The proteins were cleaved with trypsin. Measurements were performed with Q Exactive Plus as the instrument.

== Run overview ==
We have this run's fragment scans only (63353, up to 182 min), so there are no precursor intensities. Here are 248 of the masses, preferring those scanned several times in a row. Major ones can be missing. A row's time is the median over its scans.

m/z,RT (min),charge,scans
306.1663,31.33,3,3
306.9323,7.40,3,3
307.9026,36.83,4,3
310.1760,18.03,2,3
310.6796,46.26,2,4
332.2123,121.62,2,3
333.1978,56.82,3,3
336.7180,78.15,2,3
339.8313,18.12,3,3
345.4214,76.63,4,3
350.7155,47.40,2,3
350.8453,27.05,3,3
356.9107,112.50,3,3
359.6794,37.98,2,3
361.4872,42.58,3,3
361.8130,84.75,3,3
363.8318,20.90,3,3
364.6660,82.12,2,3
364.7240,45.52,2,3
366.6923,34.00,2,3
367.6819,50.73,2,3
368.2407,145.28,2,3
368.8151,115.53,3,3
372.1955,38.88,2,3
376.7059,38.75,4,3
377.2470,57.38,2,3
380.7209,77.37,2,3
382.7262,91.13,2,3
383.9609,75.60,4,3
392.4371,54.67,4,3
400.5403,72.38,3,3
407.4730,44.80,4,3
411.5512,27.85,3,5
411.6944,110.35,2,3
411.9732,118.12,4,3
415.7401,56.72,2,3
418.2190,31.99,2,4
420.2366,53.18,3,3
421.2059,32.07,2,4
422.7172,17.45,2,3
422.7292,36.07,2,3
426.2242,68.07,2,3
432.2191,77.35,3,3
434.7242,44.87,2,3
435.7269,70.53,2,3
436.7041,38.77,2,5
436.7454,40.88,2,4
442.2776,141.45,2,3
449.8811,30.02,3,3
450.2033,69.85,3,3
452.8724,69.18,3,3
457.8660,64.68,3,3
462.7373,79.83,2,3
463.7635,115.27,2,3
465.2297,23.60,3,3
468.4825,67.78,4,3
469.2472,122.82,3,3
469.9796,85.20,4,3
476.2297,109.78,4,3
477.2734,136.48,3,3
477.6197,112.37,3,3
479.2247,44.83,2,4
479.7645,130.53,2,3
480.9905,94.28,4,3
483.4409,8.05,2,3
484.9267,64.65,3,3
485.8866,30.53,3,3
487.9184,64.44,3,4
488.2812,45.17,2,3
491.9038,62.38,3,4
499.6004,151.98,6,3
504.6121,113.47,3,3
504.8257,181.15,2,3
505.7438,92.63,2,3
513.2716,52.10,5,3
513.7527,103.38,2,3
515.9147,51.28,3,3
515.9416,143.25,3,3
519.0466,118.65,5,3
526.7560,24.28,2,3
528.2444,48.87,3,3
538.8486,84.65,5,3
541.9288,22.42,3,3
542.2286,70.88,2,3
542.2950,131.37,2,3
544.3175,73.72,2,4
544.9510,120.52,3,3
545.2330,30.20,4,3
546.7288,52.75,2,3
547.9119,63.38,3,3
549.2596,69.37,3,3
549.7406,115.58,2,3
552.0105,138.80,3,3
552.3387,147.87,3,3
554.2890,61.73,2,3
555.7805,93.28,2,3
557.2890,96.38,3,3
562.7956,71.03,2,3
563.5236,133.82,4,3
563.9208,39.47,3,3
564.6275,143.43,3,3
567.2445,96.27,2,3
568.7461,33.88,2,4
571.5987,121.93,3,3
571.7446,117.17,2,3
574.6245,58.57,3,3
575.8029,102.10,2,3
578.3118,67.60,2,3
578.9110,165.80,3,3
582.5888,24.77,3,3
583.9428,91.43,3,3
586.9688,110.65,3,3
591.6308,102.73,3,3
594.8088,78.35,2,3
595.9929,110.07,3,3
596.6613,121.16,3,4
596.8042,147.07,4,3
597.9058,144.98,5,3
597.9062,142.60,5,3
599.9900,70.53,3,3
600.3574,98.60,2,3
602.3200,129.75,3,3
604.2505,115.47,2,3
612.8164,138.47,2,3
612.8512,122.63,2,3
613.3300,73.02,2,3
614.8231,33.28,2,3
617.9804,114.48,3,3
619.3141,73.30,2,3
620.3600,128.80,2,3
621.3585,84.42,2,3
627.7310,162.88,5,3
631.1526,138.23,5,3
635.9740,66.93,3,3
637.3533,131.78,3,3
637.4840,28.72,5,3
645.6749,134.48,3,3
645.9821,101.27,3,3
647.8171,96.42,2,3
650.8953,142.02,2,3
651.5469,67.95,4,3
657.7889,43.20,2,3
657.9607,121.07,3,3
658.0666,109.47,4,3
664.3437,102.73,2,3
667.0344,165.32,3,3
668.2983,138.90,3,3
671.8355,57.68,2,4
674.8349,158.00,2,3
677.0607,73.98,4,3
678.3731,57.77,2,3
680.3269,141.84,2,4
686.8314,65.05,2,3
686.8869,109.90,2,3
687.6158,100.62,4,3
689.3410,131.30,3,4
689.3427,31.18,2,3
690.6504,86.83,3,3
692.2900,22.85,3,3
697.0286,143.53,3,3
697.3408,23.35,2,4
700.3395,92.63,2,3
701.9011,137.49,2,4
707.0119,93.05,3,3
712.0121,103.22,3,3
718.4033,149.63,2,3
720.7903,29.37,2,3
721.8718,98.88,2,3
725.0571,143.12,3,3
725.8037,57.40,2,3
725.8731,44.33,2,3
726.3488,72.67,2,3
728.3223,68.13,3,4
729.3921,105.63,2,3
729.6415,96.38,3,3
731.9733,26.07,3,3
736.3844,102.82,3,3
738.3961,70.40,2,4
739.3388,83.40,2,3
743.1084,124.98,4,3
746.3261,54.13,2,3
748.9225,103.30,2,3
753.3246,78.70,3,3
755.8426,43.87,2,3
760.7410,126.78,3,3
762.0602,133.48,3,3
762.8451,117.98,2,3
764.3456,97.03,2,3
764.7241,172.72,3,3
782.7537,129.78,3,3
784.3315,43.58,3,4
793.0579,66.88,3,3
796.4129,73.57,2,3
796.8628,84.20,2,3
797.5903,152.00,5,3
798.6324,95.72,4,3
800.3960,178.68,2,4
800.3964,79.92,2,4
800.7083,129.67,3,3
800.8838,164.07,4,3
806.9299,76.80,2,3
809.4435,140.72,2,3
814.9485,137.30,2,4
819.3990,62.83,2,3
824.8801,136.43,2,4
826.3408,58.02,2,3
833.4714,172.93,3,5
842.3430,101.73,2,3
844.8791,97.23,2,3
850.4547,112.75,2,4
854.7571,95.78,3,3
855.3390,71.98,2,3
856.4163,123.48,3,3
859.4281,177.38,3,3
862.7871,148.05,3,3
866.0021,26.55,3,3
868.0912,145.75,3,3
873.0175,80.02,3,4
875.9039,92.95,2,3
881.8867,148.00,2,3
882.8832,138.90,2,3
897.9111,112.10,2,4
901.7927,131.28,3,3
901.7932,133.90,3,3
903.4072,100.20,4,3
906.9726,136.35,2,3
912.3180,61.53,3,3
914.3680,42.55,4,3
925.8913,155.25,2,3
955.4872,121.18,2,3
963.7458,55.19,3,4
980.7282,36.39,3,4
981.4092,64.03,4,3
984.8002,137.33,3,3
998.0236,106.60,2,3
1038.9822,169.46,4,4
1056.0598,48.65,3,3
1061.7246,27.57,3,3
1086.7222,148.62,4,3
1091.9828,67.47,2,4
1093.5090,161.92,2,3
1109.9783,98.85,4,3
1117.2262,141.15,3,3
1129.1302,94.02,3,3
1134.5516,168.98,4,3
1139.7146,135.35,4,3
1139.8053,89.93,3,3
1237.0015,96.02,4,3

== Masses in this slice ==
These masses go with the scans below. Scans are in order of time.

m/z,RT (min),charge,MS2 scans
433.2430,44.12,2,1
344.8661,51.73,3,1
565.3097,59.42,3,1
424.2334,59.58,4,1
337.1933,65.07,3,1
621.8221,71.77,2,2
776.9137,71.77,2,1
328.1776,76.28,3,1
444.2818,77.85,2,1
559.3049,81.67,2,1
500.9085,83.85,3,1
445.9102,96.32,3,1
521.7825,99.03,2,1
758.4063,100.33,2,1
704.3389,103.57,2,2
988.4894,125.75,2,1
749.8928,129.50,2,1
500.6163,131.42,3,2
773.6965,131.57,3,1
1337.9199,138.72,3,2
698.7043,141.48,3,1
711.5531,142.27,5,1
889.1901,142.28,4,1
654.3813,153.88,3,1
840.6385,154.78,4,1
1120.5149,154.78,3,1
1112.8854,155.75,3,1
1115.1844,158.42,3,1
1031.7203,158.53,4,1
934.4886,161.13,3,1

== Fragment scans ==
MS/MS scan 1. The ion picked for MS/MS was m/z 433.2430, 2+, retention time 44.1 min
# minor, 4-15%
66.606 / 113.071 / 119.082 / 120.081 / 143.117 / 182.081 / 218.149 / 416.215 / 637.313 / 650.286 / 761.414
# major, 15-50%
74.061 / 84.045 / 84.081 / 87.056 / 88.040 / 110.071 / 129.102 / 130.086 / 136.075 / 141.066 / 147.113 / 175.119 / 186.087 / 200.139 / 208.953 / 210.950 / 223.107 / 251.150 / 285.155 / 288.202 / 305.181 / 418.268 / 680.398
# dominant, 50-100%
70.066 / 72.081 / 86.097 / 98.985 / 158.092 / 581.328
Leading candidate: NAVYLSAK
Confidence: 99%
Alternatives: none in contention
Annotation: 158.09 = a2; 72.08 = imm. V; 581.33 = y5; 86.10 = imm. L/I; 129.10 = y1-H2O; 305.18 = y3; 136.08 = imm. Y; 186.09 = b2; 147.11 = y1; 680.40 = y6; 84.08 = imm. K-NH3; 87.06 = a1; 418.27 = y4; 130.09 = y1-NH3; 200.14 = y2-H2O; 285.16 = b3; 218.15 = y2

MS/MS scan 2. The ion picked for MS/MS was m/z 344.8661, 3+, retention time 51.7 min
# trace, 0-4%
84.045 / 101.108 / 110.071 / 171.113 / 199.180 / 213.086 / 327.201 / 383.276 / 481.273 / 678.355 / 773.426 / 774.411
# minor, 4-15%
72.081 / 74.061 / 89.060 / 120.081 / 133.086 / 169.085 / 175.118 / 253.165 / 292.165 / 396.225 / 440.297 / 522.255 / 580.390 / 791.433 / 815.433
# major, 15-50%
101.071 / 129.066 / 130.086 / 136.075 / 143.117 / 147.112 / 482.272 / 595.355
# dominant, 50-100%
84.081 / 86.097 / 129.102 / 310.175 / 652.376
Leading candidate: AGLLRPDYK
Confidence: 99%
Alternatives: none in contention
Annotation: 86.10 = imm. L/I; 310.18 = y2; 129.10 = y1-H2O; 84.08 = imm. K-NH3; 147.11 = y1; 130.09 = y1-NH3; 482.27 = internal LRPD; 136.08 = imm. Y; 143.12 = internal GL-CO; 129.07 = b2; 101.07 = a2; 791.43 = y6; 292.17 = y2-H2O; 440.30 = internal GLLR; 522.26 = y4; 74.06 = y1(2+); 396.23 = y6(2+); 171.11 = internal GL; 101.11 = imm. K; 383.28 = internal LLR; 481.27 = y8(2+); 678.36 = y5; 774.41 = y6-NH3; 773.43 = y6-H2O; 213.09 = internal PD

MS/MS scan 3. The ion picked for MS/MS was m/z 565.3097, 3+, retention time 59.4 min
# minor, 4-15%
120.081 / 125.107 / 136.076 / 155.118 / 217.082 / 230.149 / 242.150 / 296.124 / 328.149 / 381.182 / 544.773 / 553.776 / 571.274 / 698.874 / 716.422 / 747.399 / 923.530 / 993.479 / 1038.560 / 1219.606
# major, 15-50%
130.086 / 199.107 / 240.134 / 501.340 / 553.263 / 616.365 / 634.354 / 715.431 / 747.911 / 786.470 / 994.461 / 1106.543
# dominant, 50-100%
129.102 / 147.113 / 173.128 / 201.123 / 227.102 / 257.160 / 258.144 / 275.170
Leading candidate: LSPETKDHAVDLIQK
Confidence: 99%
Alternatives: none in contention
Annotation: 173.13 = a2; 129.10 = y1-H2O; 201.12 = b2; 275.17 = y2; 147.11 = y1; 258.14 = y2-NH3; 227.10 = internal PE; 257.16 = y2-H2O; 199.11 = internal PE-CO; 715.43 = y6; 616.37 = y5; 130.09 = y1-NH3; 501.34 = y4; 634.35 = y11(2+); 786.47 = y7; 747.40 = y13(2+); 923.53 = y8; 242.15 = internal IQ; 230.15 = internal TK; 698.87 = y12(2+); 1038.56 = y9; 328.15 = internal PET; 571.27 = internal PETKD

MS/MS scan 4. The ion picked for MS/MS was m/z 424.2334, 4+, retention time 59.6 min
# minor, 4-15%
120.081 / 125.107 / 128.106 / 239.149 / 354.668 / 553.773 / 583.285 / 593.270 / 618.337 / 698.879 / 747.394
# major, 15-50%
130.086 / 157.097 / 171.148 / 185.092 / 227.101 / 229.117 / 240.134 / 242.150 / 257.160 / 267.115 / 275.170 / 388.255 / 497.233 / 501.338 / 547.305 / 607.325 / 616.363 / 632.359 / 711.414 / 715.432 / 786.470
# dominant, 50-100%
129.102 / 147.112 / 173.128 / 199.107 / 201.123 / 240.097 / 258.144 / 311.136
Same neutral mass as scan 3, at another charge and at about the same time. Recurring here: scan 3's y1, y2, y4, y5, y6, y7, y12(2+) and y13(2+).
Leading candidate: LSPETKDHAVDLIQK
Confidence: 99%
Alternatives: none in contention
Annotation: 129.10 = y1-H2O; 173.13 = a2; 147.11 = y1; 258.14 = y2-NH3; 201.12 = b2; 616.36 = y5; 786.47 = y7; 130.09 = y1-NH3; 257.16 = y2-H2O; 275.17 = y2; 715.43 = y6; 388.26 = y3; 501.34 = y4; 698.88 = y12(2+); 747.39 = y13(2+)

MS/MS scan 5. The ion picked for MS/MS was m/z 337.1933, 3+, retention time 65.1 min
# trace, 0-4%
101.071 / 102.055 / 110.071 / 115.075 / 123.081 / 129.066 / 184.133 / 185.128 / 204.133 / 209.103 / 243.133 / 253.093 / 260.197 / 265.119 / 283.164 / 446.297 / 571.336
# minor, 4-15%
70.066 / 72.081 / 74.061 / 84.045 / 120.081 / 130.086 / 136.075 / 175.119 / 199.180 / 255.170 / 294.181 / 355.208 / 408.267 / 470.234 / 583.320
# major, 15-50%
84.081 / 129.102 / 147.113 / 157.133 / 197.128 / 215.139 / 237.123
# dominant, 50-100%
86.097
Leading candidate: ALEILDHAK
Confidence: 65%
Alternatives: none of these, probability 35%
Annotation: 86.10 = imm. L/I; 157.13 = a2; 84.08 = imm. K-NH3; 129.10 = y1-H2O; 147.11 = y1; 215.14 = internal LE-CO; 583.32 = y5; 84.05 = imm. E-H2O; 74.06 = y1(2+); 355.21 = y3; 470.23 = y4; 130.09 = y1-NH3; 243.13 = internal LE; 253.09 = internal DH; 110.07 = imm. H; 209.10 = internal HA; 185.13 = b2; 102.06 = imm. E

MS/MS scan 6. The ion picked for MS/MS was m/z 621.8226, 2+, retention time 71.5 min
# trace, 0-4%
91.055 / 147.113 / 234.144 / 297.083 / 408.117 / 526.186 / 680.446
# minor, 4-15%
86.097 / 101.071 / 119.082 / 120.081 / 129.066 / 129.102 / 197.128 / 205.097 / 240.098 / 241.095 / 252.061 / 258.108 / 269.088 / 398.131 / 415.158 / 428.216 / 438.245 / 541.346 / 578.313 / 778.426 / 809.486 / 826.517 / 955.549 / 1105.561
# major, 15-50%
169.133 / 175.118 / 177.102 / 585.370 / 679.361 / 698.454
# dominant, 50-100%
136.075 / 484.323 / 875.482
Leading candidate: GFYPVTGSTVSK
Confidence: 99%
Alternatives: none in contention
Annotation: 136.08 = imm. Y; 875.48 = y9; 679.36 = y7; 169.13 = internal PV-CO; 177.10 = a2; 129.10 = y1-H2O; 120.08 = imm. F; 778.43 = y8; 578.31 = y6; 197.13 = internal PV; 438.25 = y9(2+); 205.10 = b2; 234.14 = y2; 147.11 = y1

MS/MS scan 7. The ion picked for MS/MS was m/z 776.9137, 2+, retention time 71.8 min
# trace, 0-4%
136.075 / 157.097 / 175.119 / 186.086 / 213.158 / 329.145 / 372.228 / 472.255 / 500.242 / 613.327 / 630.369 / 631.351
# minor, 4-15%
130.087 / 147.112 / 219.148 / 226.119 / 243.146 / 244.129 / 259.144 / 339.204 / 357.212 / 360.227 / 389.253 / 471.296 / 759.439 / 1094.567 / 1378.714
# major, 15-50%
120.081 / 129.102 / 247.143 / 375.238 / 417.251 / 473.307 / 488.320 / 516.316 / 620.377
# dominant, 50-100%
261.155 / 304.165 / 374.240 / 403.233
Leading candidate: no reliable match

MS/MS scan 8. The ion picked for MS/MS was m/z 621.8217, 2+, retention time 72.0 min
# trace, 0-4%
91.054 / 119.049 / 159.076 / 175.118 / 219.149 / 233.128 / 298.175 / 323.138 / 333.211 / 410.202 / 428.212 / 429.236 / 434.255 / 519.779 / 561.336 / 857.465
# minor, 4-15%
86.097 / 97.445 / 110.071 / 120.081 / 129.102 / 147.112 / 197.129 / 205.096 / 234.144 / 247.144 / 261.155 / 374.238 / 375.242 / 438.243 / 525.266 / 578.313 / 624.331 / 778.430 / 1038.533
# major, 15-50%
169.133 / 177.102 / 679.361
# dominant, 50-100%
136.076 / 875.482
The same precursor as scan 6. Shared peaks include that scan's b2, y1, y2, y6, y7, y8, y9 and y9(2+).
Leading candidate: GFYPVTGSTVSK
Confidence: 99%
Alternatives: none in contention
Annotation: 136.08 = imm. Y; 875.48 = y9; 679.36 = y7; 169.13 = internal PV-CO; 177.10 = a2; 778.43 = y8; 205.10 = b2; 129.10 = y1-H2O; 197.13 = internal PV; 120.08 = imm. F; 438.24 = y9(2+); 578.31 = y6; 1038.53 = y10; 234.14 = y2; 147.11 = y1; 333.21 = y3; 434.26 = y4; 298.18 = internal PVT; 857.47 = y9-H2O; 429.24 = y9-H2O(2+); 519.78 = y10(2+); 159.08 = internal TG

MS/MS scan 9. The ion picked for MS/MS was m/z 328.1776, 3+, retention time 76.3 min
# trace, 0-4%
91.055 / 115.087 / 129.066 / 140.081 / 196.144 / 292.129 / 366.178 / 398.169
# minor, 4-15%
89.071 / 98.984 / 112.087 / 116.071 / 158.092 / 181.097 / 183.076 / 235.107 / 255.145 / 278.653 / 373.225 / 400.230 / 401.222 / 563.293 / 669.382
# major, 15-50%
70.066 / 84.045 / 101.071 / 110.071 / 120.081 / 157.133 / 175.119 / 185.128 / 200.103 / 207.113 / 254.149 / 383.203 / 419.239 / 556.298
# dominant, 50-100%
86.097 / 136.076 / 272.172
Leading candidate: ALSFYQPR picked at isotope +1
Confidence: 99%
Alternatives: none in contention
Annotation: 86.10 = imm. L/I; 136.08 = imm. Y; 272.17 = y2; 84.05 = imm. Q-NH3; 175.12 = y1; 157.13 = a2; 120.08 = imm. F; 383.20 = y3-NH3; 185.13 = b2; 101.07 = imm. Q; 207.11 = internal SF-CO; 254.15 = b3-H2O; 70.07 = imm. P; 255.15 = y2-NH3; 563.29 = y4; 400.23 = y3; 235.11 = internal SF; 158.09 = y1-NH3; 401.22 = b4-H2O; 112.09 = imm. R-NH3; 398.17 = internal SFY; 292.13 = internal YQ

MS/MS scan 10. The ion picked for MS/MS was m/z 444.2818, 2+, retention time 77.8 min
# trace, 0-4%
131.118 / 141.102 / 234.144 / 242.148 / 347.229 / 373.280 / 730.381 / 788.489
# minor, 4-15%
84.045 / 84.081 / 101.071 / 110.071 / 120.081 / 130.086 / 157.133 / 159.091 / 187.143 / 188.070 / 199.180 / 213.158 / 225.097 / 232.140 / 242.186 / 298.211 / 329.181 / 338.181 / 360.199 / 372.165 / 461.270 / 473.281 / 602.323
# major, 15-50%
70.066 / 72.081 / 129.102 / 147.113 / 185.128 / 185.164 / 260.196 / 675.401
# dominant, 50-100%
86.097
Leading candidate: VITINLSK
Confidence: 99%
Alternatives: none in contention
Annotation: 86.10 = imm. L/I; 185.16 = a2; 72.08 = imm. V; 147.11 = y1; 129.10 = y1-H2O; 675.40 = y6; 84.08 = imm. K-NH3; 130.09 = y1-NH3; 329.18 = internal TIN; 213.16 = b2; 461.27 = y4; 347.23 = y3; 788.49 = y7; 234.14 = y2

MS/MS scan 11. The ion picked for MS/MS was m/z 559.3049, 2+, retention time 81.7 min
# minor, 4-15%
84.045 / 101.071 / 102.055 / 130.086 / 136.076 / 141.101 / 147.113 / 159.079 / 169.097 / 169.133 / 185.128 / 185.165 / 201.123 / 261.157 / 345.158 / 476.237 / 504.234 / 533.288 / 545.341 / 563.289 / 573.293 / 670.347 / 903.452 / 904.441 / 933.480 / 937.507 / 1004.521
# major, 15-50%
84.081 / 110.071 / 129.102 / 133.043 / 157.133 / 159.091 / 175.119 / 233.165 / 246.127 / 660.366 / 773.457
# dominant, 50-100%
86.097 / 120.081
Leading candidate: LAC(cam)LN(deam)GTVLR
Confidence: 99%
Alternatives: none in contention
Annotation: 86.10 = imm. L/I; 660.37 = y6; 773.46 = y7; 157.13 = a2; 133.04 = imm. C(cam); 175.12 = y1; 185.13 = b2; 933.48 = y8; 545.34 = y5; 345.16 = b3; 1004.52 = y9

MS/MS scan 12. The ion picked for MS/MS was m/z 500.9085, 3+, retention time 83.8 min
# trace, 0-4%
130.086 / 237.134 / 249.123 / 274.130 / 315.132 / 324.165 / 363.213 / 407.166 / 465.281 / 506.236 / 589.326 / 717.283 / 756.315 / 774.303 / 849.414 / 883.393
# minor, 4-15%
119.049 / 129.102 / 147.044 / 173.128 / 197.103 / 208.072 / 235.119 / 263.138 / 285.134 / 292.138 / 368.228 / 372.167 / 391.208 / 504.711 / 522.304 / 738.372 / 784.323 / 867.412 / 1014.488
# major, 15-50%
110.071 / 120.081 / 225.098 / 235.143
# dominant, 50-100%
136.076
Leading candidate: YVSHFETDGPHVL
Confidence: 95%
Alternatives: none in contention
Annotation: 136.08 = imm. Y; 110.07 = imm. H; 235.14 = a2; 225.10 = internal SH; 120.08 = imm. F; 1014.49 = y9; 372.17 = internal SHF; 522.30 = y5; 391.21 = internal GPHV; 197.10 = internal SH-CO; 235.12 = internal PH; 368.23 = y3; 292.14 = internal GPH; 738.37 = y7; 285.13 = internal HF; 867.41 = y8; 263.14 = b2; 324.17 = internal VSH; 465.28 = y4; 237.13 = internal HV; 849.41 = y8-H2O; 407.17 = internal DGPH

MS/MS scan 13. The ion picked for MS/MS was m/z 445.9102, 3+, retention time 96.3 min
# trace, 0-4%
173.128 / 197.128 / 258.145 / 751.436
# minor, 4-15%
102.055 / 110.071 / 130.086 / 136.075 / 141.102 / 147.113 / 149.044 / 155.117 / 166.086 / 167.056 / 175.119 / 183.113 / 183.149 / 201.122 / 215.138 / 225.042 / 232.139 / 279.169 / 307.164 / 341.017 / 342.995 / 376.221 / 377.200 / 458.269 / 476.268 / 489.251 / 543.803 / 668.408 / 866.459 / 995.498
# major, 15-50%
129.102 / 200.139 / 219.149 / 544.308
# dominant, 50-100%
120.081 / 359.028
Leading candidate: NLIEDFKVTEK
Confidence: 99%
Alternatives: none in contention
Annotation: 120.08 = imm. F; 129.10 = y1-H2O; 200.14 = a2; 476.27 = y4; 147.11 = y1; 866.46 = y7; 377.20 = y3; 489.25 = y8-H2O(2+); 130.09 = y1-NH3; 376.22 = y6(2+); 102.06 = imm. E; 995.50 = y8; 751.44 = y6; 258.15 = y2-H2O

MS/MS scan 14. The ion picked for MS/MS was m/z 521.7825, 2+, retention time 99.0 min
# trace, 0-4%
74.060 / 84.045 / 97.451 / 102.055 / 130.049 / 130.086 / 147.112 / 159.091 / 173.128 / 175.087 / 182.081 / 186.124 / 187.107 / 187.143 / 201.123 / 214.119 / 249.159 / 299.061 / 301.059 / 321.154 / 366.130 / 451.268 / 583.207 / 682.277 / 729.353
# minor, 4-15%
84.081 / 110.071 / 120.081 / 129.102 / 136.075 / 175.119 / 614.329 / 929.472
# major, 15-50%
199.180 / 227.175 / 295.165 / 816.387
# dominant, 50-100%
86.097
Leading candidate: LLSDYLYR
Confidence: 99%
Alternatives: none in contention
Annotation: 86.10 = imm. L/I; 227.18 = b2; 199.18 = a2; 816.39 = y6; 614.33 = y4; 136.08 = imm. Y; 929.47 = y7; 175.12 = y1; 366.13 = internal SDY; 173.13 = internal LS-CO; 201.12 = internal LS; 729.35 = y5; 321.15 = y2-NH3; 451.27 = y3

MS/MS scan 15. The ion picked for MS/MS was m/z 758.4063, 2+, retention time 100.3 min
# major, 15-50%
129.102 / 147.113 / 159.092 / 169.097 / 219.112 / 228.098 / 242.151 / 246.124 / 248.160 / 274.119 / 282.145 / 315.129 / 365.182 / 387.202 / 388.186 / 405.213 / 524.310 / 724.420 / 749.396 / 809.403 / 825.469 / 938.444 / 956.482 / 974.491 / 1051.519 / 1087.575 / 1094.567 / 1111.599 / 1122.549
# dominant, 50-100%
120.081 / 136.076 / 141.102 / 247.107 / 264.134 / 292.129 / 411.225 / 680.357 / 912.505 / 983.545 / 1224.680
Leading candidate: QYLQASTSLLYTK
Confidence: 99%
Alternatives: none in contention
Annotation: 264.13 = a2; 983.55 = y9; 136.08 = imm. Y; 1224.68 = y11; 912.51 = y8; 292.13 = b2; 411.23 = y3; 405.21 = b3; 274.12 = b2-H2O; 1111.60 = y10; 248.16 = y2; 524.31 = y4; 388.19 = b3-NH3; 242.15 = internal LQ; 129.10 = y1-H2O; 1094.57 = y10-NH3; 1087.58 = b10-H2O; 147.11 = y1; 974.49 = b9-H2O; 387.20 = b3-H2O; 724.42 = y6; 749.40 = precursor-H2O(2+); 825.47 = y7

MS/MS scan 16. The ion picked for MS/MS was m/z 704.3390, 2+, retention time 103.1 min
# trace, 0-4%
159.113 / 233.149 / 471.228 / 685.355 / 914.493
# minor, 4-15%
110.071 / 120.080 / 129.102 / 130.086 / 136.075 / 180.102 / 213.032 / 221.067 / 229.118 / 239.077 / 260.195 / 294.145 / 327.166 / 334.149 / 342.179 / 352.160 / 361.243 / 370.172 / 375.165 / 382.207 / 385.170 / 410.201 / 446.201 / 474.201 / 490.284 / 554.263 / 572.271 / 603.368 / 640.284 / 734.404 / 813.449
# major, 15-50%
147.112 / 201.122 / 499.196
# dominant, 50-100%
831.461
Leading candidate: unknown

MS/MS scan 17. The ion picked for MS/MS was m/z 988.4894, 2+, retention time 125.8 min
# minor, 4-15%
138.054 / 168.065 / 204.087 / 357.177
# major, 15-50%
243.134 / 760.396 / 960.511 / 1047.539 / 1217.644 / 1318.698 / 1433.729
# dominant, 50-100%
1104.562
Leading candidate: LENWDTLGSTVSQLQER
Confidence: 99%
Alternatives: none in contention
Annotation: 1104.56 = y10; 1433.73 = y13; 760.40 = y6; 1047.54 = y9; 960.51 = y8; 1217.64 = y11; 1318.70 = y12; 243.13 = b2; 357.18 = b3

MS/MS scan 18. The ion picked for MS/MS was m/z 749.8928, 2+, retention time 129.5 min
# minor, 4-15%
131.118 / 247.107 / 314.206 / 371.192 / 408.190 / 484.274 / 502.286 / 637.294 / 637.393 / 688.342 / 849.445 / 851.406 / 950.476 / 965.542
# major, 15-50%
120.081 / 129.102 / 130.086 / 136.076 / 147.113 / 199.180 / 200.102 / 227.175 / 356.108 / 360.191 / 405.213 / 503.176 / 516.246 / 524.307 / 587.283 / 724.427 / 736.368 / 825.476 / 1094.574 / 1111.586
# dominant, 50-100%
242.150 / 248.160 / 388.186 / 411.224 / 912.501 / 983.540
Compared with scan 15, this peptide measures about 17.03 Da lighter. Recurring here: scan 15's y1, y2, y3, y4, y6, y7, y8 and y9. Moved by the same mass: scan 15's b3 to 388.19.
Leading candidate: (pyro)-QYLQASTSLLYTK
Confidence: 99%
Alternatives: none in contention
Annotation: 983.54 = y9; 912.50 = y8; 388.19 = b3; 411.22 = y3; 242.15 = internal LQ; 248.16 = y2; 724.43 = y6; 587.28 = b5; 524.31 = y4; 825.48 = y7; 516.25 = b4; 1094.57 = y10-NH3; 147.11 = y1; 136.08 = imm. Y; 360.19 = a3; 227.18 = internal LL; 405.21 = internal YLQ; 129.10 = y1-H2O; 199.18 = internal LL-CO; 200.10 = internal QA; 130.09 = y1-NH3; 247.11 = a2; 637.39 = y5; 314.21 = internal SLL

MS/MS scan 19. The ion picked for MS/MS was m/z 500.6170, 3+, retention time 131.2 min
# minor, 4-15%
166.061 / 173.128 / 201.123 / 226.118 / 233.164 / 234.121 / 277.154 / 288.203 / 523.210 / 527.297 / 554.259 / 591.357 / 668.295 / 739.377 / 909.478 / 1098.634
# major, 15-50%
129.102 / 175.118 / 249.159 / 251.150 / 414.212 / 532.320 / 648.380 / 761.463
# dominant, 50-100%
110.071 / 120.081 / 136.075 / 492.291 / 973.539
Leading candidate: LYIHPDIGVGFLR
Confidence: 98%
Alternatives: none in contention
Annotation: 492.29 = y4; 973.54 = y9; 136.08 = imm. Y; 120.08 = imm. F; 110.07 = imm. H; 249.16 = a2; 251.15 = internal IH; 175.12 = y1; 761.46 = y7; 648.38 = y6; 414.21 = internal YIH; 909.48 = b8; 739.38 = b6; 591.36 = y5; 527.30 = b4; 277.15 = b2; 288.20 = y2

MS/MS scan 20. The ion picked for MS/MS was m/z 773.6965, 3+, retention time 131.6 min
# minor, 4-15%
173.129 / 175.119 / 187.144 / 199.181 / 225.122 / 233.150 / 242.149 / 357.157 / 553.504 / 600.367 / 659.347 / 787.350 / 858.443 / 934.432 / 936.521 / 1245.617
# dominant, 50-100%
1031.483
Leading candidate: IQC(cam)VDGNWTTLPVC(cam)IEEER
Confidence: 90%
Alternatives: none in contention
Annotation: 1031.48 = y8; 242.15 = b2; 175.12 = y1; 1245.62 = y10; 934.43 = y7; 357.16 = internal PVC(cam); 225.12 = b2-NH3

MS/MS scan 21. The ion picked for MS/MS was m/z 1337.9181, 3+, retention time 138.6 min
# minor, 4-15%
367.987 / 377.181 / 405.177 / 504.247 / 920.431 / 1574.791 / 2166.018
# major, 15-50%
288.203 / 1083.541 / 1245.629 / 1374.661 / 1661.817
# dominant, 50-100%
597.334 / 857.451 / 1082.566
Leading candidate: DGQSC(cam)QAEC(cam)SSELYTEPSGYVSSLEYPQPYPPDLR picked at isotope +2
Confidence: 55%
Alternatives: none of these, probability 45%
Annotation: 1082.57 = y9; 597.33 = y5; 857.45 = y7; 288.20 = y2; 1245.63 = y10; 1661.82 = y14; 1374.66 = y11; 1574.79 = y13; 504.25 = internal PSGYV; 405.18 = internal PSGY

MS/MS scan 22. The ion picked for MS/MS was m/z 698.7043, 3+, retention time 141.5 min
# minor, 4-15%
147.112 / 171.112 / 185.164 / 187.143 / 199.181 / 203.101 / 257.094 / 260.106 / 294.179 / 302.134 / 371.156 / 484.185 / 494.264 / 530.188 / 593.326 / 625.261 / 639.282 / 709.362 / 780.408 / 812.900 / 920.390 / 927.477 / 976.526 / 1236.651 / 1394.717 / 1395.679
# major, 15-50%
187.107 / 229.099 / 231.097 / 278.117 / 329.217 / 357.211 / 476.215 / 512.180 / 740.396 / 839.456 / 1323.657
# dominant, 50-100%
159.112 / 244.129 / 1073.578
Leading candidate: SVGIITEASYPHVFVEAFK
Confidence: 99%
Alternatives: none in contention
Annotation: 159.11 = a2; 1073.58 = y9; 244.13 = b3; 187.11 = b2; 329.22 = a4; 740.40 = y6; 357.21 = b4; 231.10 = internal TE; 1323.66 = y11; 839.46 = y7; 147.11 = y1; 294.18 = y2; 1236.65 = y10; 976.53 = y8; 1394.72 = y12; 171.11 = internal GI; 302.13 = internal TEA; 593.33 = y5; 709.36 = internal PHVFVE; 812.90 = y14(2+); 494.26 = y4; 203.10 = internal TE-CO

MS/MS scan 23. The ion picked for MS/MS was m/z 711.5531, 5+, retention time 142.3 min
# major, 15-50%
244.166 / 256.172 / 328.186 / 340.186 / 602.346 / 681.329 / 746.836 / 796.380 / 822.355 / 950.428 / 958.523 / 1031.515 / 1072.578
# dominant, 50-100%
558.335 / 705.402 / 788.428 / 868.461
Leading candidate: VRYEC(cam)NKPLELFGQVEVMC(cam)ENGIWTEKPK
Confidence: 90%
Alternatives: none in contention
Annotation: 788.43 = y6; 244.17 = y2; 822.36 = b6; 602.35 = y5; 340.19 = internal PLE; 1072.58 = y9; 1031.52 = b17(2+); 796.38 = y13(2+); 958.52 = y8; 950.43 = b7; 681.33 = y11(2+); 746.84 = y12(2+); 328.19 = internal VEV; 256.17 = b2

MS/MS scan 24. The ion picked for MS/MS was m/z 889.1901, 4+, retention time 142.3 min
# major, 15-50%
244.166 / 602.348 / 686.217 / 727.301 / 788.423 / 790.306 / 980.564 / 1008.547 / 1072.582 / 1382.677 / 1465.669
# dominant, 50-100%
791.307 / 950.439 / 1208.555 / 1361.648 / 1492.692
Same neutral mass as scan 23, at another charge and at about the same time. Recurring here: scan 23's b7, y2, y5, y6 and y9.
Leading candidate: VRYEC(cam)NKPLELFGQVEVMC(cam)ENGIWTEKPK
Confidence: 90%
Alternatives: none in contention
Annotation: 1492.69 = y12; 1361.65 = y11; 950.44 = b7; 244.17 = y2; 788.42 = y6; 602.35 = y5; 1072.58 = y9

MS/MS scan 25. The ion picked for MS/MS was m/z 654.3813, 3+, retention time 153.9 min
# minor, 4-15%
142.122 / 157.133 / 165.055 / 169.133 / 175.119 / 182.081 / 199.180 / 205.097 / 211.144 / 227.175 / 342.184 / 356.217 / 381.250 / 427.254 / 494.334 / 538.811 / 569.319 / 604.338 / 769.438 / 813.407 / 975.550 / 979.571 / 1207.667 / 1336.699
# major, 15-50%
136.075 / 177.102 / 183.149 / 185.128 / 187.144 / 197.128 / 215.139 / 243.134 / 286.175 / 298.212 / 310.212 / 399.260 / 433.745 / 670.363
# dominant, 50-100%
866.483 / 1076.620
Leading candidate: ITIALLEMPLPVTHSAVR
Confidence: 99%
Alternatives: none in contention
Annotation: 866.48 = y8; 1076.62 = y10; 433.75 = y8(2+); 215.14 = b2; 183.15 = internal PL-CO; 187.14 = a2; 197.13 = b2-H2O; 243.13 = internal LE; 185.13 = internal IA; 399.26 = b4; 310.21 = b3-H2O; 670.36 = y6; 286.18 = internal TIA; 298.21 = internal IAL; 1207.67 = y11; 381.25 = b4-H2O; 157.13 = internal IA-CO; 211.14 = internal PL; 356.22 = internal LLE; 227.18 = internal LL; 342.18 = internal MPL; 1336.70 = y12; 538.81 = y10(2+); 979.57 = y9; 569.32 = y5; 199.18 = internal LL-CO; 427.25 = internal ALLE; 769.44 = y7; 604.34 = y11(2+); 175.12 = y1; 494.33 = b5-H2O

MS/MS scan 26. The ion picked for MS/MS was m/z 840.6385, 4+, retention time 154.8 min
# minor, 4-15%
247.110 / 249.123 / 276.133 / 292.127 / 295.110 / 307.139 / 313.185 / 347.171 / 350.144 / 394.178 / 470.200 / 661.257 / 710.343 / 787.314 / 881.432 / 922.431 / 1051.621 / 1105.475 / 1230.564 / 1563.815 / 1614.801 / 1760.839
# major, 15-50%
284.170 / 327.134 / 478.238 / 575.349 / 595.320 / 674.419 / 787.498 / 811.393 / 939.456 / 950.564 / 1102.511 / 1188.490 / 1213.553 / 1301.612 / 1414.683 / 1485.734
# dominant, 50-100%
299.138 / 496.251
Leading candidate: YYGGGYGSTQATFM(ox)VFQALAQYQTDVPDHK
Confidence: 99%
Alternatives: none in contention
Annotation: 496.25 = y4; 299.14 = a2; 1102.51 = y9; 284.17 = y2; 811.39 = y7; 1301.61 = y11; 595.32 = y5; 1188.49 = b12-H2O; 1414.68 = y12; 327.13 = b2; 939.46 = y8; 1485.73 = y13; 478.24 = y4-H2O; 1213.55 = y10-NH3; 276.13 = internal FQ; 1230.56 = y10; 710.34 = y6; 347.17 = internal FQA; 313.19 = internal QAL; 787.31 = b8-H2O; 922.43 = y8-NH3; 295.11 = internal FM(ox); 394.18 = internal FM(ox)V; 350.14 = internal PDH; 292.13 = internal QY; 247.11 = internal M(ox)V; 661.26 = b6; 881.43 = y23(3+); 249.12 = internal TF; 1760.84 = y15; 1105.48 = b11

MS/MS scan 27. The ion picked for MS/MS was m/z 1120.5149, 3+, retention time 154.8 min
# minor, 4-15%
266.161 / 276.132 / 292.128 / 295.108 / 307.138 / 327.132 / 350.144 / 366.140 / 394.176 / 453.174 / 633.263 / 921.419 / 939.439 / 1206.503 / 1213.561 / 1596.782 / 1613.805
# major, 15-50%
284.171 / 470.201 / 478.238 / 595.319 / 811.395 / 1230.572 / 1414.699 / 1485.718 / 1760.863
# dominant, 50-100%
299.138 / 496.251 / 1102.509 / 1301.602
Same neutral mass as scan 26, in a different charge state and at about the same time. The peaks in common include scan 26's y7, y8, y9, y10, y11, y12, y13 and y15.
Leading candidate: YYGGGYGSTQATFM(ox)VFQALAQYQTDVPDHK
Confidence: 90%
Alternatives: none in contention
Annotation: 496.25 = y4; 1301.60 = y11; 299.14 = a2; 1102.51 = y9; 284.17 = y2; 1485.72 = y13; 1414.70 = y12; 811.40 = y7; 595.32 = y5; 1230.57 = y10; 1760.86 = y15; 478.24 = y4-H2O; 1596.78 = y14-NH3; 1213.56 = y10-NH3; 366.14 = b3-H2O; 1613.81 = y14; 276.13 = internal FQ; 1206.50 = b12; 327.13 = b2; 939.44 = y8; 266.16 = y2-H2O; 295.11 = internal FM(ox); 350.14 = internal PDH; 394.18 = internal FM(ox)V; 292.13 = internal QY

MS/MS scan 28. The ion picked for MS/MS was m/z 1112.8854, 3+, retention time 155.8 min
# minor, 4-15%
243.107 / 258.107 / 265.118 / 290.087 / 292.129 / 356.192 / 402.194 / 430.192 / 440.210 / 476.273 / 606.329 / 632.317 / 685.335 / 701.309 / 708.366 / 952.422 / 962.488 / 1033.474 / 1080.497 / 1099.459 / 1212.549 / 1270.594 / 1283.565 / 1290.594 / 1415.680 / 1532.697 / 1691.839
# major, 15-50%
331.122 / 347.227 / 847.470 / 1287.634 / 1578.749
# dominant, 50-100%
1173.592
Leading candidate: LGSTC(cam)LASGWGSINQLIYQNPNDLQC(cam)VSIK
Confidence: 90%
Alternatives: none in contention
Annotation: 1173.59 = y10; 1287.63 = y11; 1578.75 = y13; 347.23 = y3; 847.47 = y7; 292.13 = internal YQ; 1691.84 = y14; 606.33 = y5; 243.11 = internal NQ; 1532.70 = b15; 1290.59 = b13; 1270.59 = y11-NH3; 1415.68 = y12; 685.34 = b7-H2O; 1033.47 = b10; 962.49 = y8; 356.19 = internal INQ; 440.21 = internal PNDL; 632.32 = b6

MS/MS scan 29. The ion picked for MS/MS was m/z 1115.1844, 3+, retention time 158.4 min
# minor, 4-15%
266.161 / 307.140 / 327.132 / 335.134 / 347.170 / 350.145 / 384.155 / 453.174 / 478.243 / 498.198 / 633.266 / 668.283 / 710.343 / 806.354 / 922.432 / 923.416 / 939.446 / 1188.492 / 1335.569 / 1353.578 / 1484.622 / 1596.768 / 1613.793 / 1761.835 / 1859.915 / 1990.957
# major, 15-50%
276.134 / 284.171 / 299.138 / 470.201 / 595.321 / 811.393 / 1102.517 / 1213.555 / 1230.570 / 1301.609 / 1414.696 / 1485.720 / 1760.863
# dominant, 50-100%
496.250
Relative to scan 27, the neutral mass is about 15.99 Da lighter. The peaks in common include scan 27's y8, y9, y10, y11, y12, y13, y14 and y15.
Leading candidate: YYGGGYGSTQATFMVFQALAQYQTDVPDHK
Confidence: 99%
Alternatives: none in contention
Annotation: 496.25 = y4; 299.14 = a2; 1301.61 = y11; 1102.52 = y9; 284.17 = y2; 1414.70 = y12; 595.32 = y5; 1485.72 = y13; 811.39 = y7; 1230.57 = y10; 276.13 = internal FQ; 1213.56 = y10-NH3; 1760.86 = y15; 470.20 = a5; 327.13 = b2; 266.16 = y2-H2O; 478.24 = y4-H2O; 939.45 = y8; 335.13 = internal YGGG; 1353.58 = b13; 710.34 = y6; 1188.49 = b12-H2O; 1613.79 = y14; 1335.57 = b13-H2O; 1596.77 = y14-NH3; 350.15 = internal PDH; 922.43 = y8-NH3; 384.16 = b3; 1484.62 = b14; 347.17 = y6-NH3(2+); 1990.96 = y17; 1859.92 = y16; 498.20 = b5

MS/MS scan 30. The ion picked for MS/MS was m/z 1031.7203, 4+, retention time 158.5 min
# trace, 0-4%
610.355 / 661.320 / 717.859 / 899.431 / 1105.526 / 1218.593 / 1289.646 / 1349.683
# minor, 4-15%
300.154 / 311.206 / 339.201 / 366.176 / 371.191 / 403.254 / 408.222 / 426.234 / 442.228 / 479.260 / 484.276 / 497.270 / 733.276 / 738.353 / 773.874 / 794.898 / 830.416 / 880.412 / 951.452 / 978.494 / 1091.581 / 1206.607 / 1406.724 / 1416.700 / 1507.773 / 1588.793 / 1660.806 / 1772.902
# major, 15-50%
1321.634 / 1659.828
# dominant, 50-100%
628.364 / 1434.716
Leading candidate: GHGALNDLTFTEEVDMEEM(ox)DAALKEQGYIFGDYIER picked at isotope +1
Confidence: 15%
Alternatives: GHGALNDLTFTEEVDM(ox)EEMDAALKEQGYIFGDYIER picked at isotope +1, probability 15%; GHGALN(deam)DLTFTEEVDM(ox)EEMDAALKEQGYIFGDYIER, probability 5%; none of these, probability 65%
Annotation (best match): 899.43 = y7

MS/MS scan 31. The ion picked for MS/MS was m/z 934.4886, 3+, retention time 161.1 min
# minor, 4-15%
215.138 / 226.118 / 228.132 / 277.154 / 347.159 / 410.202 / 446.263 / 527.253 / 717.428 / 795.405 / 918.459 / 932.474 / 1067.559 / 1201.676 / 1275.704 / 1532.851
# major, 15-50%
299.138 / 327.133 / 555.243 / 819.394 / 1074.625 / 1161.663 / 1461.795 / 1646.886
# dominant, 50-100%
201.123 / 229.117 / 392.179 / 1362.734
Leading candidate: DIYYITGESINAVSNSPFLEALTKR
Confidence: 90%
Alternatives: none in contention
Annotation: 1362.73 = y12; 392.18 = b3; 201.12 = a2; 229.12 = b2; 1074.63 = y9; 1461.80 = y13; 299.14 = internal YY-CO; 555.24 = b4; 1646.89 = y15; 1161.66 = y10; 327.13 = internal YY; 717.43 = y6; 1532.85 = y14; 1275.70 = y11; 1067.56 = y20(2+); 215.14 = internal IT; 277.15 = internal IY; 228.13 = internal IN

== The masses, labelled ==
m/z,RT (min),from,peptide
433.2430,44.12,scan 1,NAVYLSAK
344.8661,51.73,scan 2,AGLLRPDYK
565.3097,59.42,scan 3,LSPETKDHAVDLIQK
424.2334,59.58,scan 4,LSPETKDHAVDLIQK
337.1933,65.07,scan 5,ALEILDHAK (uncertain)
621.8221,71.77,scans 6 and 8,GFYPVTGSTVSK
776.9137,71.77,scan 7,no label
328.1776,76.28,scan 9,ALSFYQPR picked at isotope +1
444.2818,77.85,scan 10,VITINLSK
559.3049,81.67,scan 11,LAC(cam)LN(deam)GTVLR
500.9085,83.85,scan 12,YVSHFETDGPHVL
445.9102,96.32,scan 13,NLIEDFKVTEK
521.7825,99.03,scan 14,LLSDYLYR
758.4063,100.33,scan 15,QYLQASTSLLYTK
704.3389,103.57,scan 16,no label
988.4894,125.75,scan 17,LENWDTLGSTVSQLQER
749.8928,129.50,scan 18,(pyro)-QYLQASTSLLYTK
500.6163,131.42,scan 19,LYIHPDIGVGFLR
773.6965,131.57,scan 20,IQC(cam)VDGNWTTLPVC(cam)IEEER
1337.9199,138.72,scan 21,DGQSC(cam)QAEC(cam)SSELYTEPSGYVSSLEYPQPYPPDLR picked at isotope +2 (uncertain)
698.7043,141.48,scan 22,SVGIITEASYPHVFVEAFK
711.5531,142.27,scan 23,VRYEC(cam)NKPLELFGQVEVMC(cam)ENGIWTEKPK
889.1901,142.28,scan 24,VRYEC(cam)NKPLELFGQVEVMC(cam)ENGIWTEKPK
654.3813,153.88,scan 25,ITIALLEMPLPVTHSAVR
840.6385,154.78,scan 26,YYGGGYGSTQATFM(ox)VFQALAQYQTDVPDHK
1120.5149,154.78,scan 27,YYGGGYGSTQATFM(ox)VFQALAQYQTDVPDHK
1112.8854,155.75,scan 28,LGSTC(cam)LASGWGSINQLIYQNPNDLQC(cam)VSIK
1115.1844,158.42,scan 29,YYGGGYGSTQATFMVFQALAQYQTDVPDHK
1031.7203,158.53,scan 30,GHGALNDLTFTEEVDMEEM(ox)DAALKEQGYIFGDYIER picked at isotope +1 (only a guess)
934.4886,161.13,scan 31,DIYYITGESINAVSNSPFLEALTKR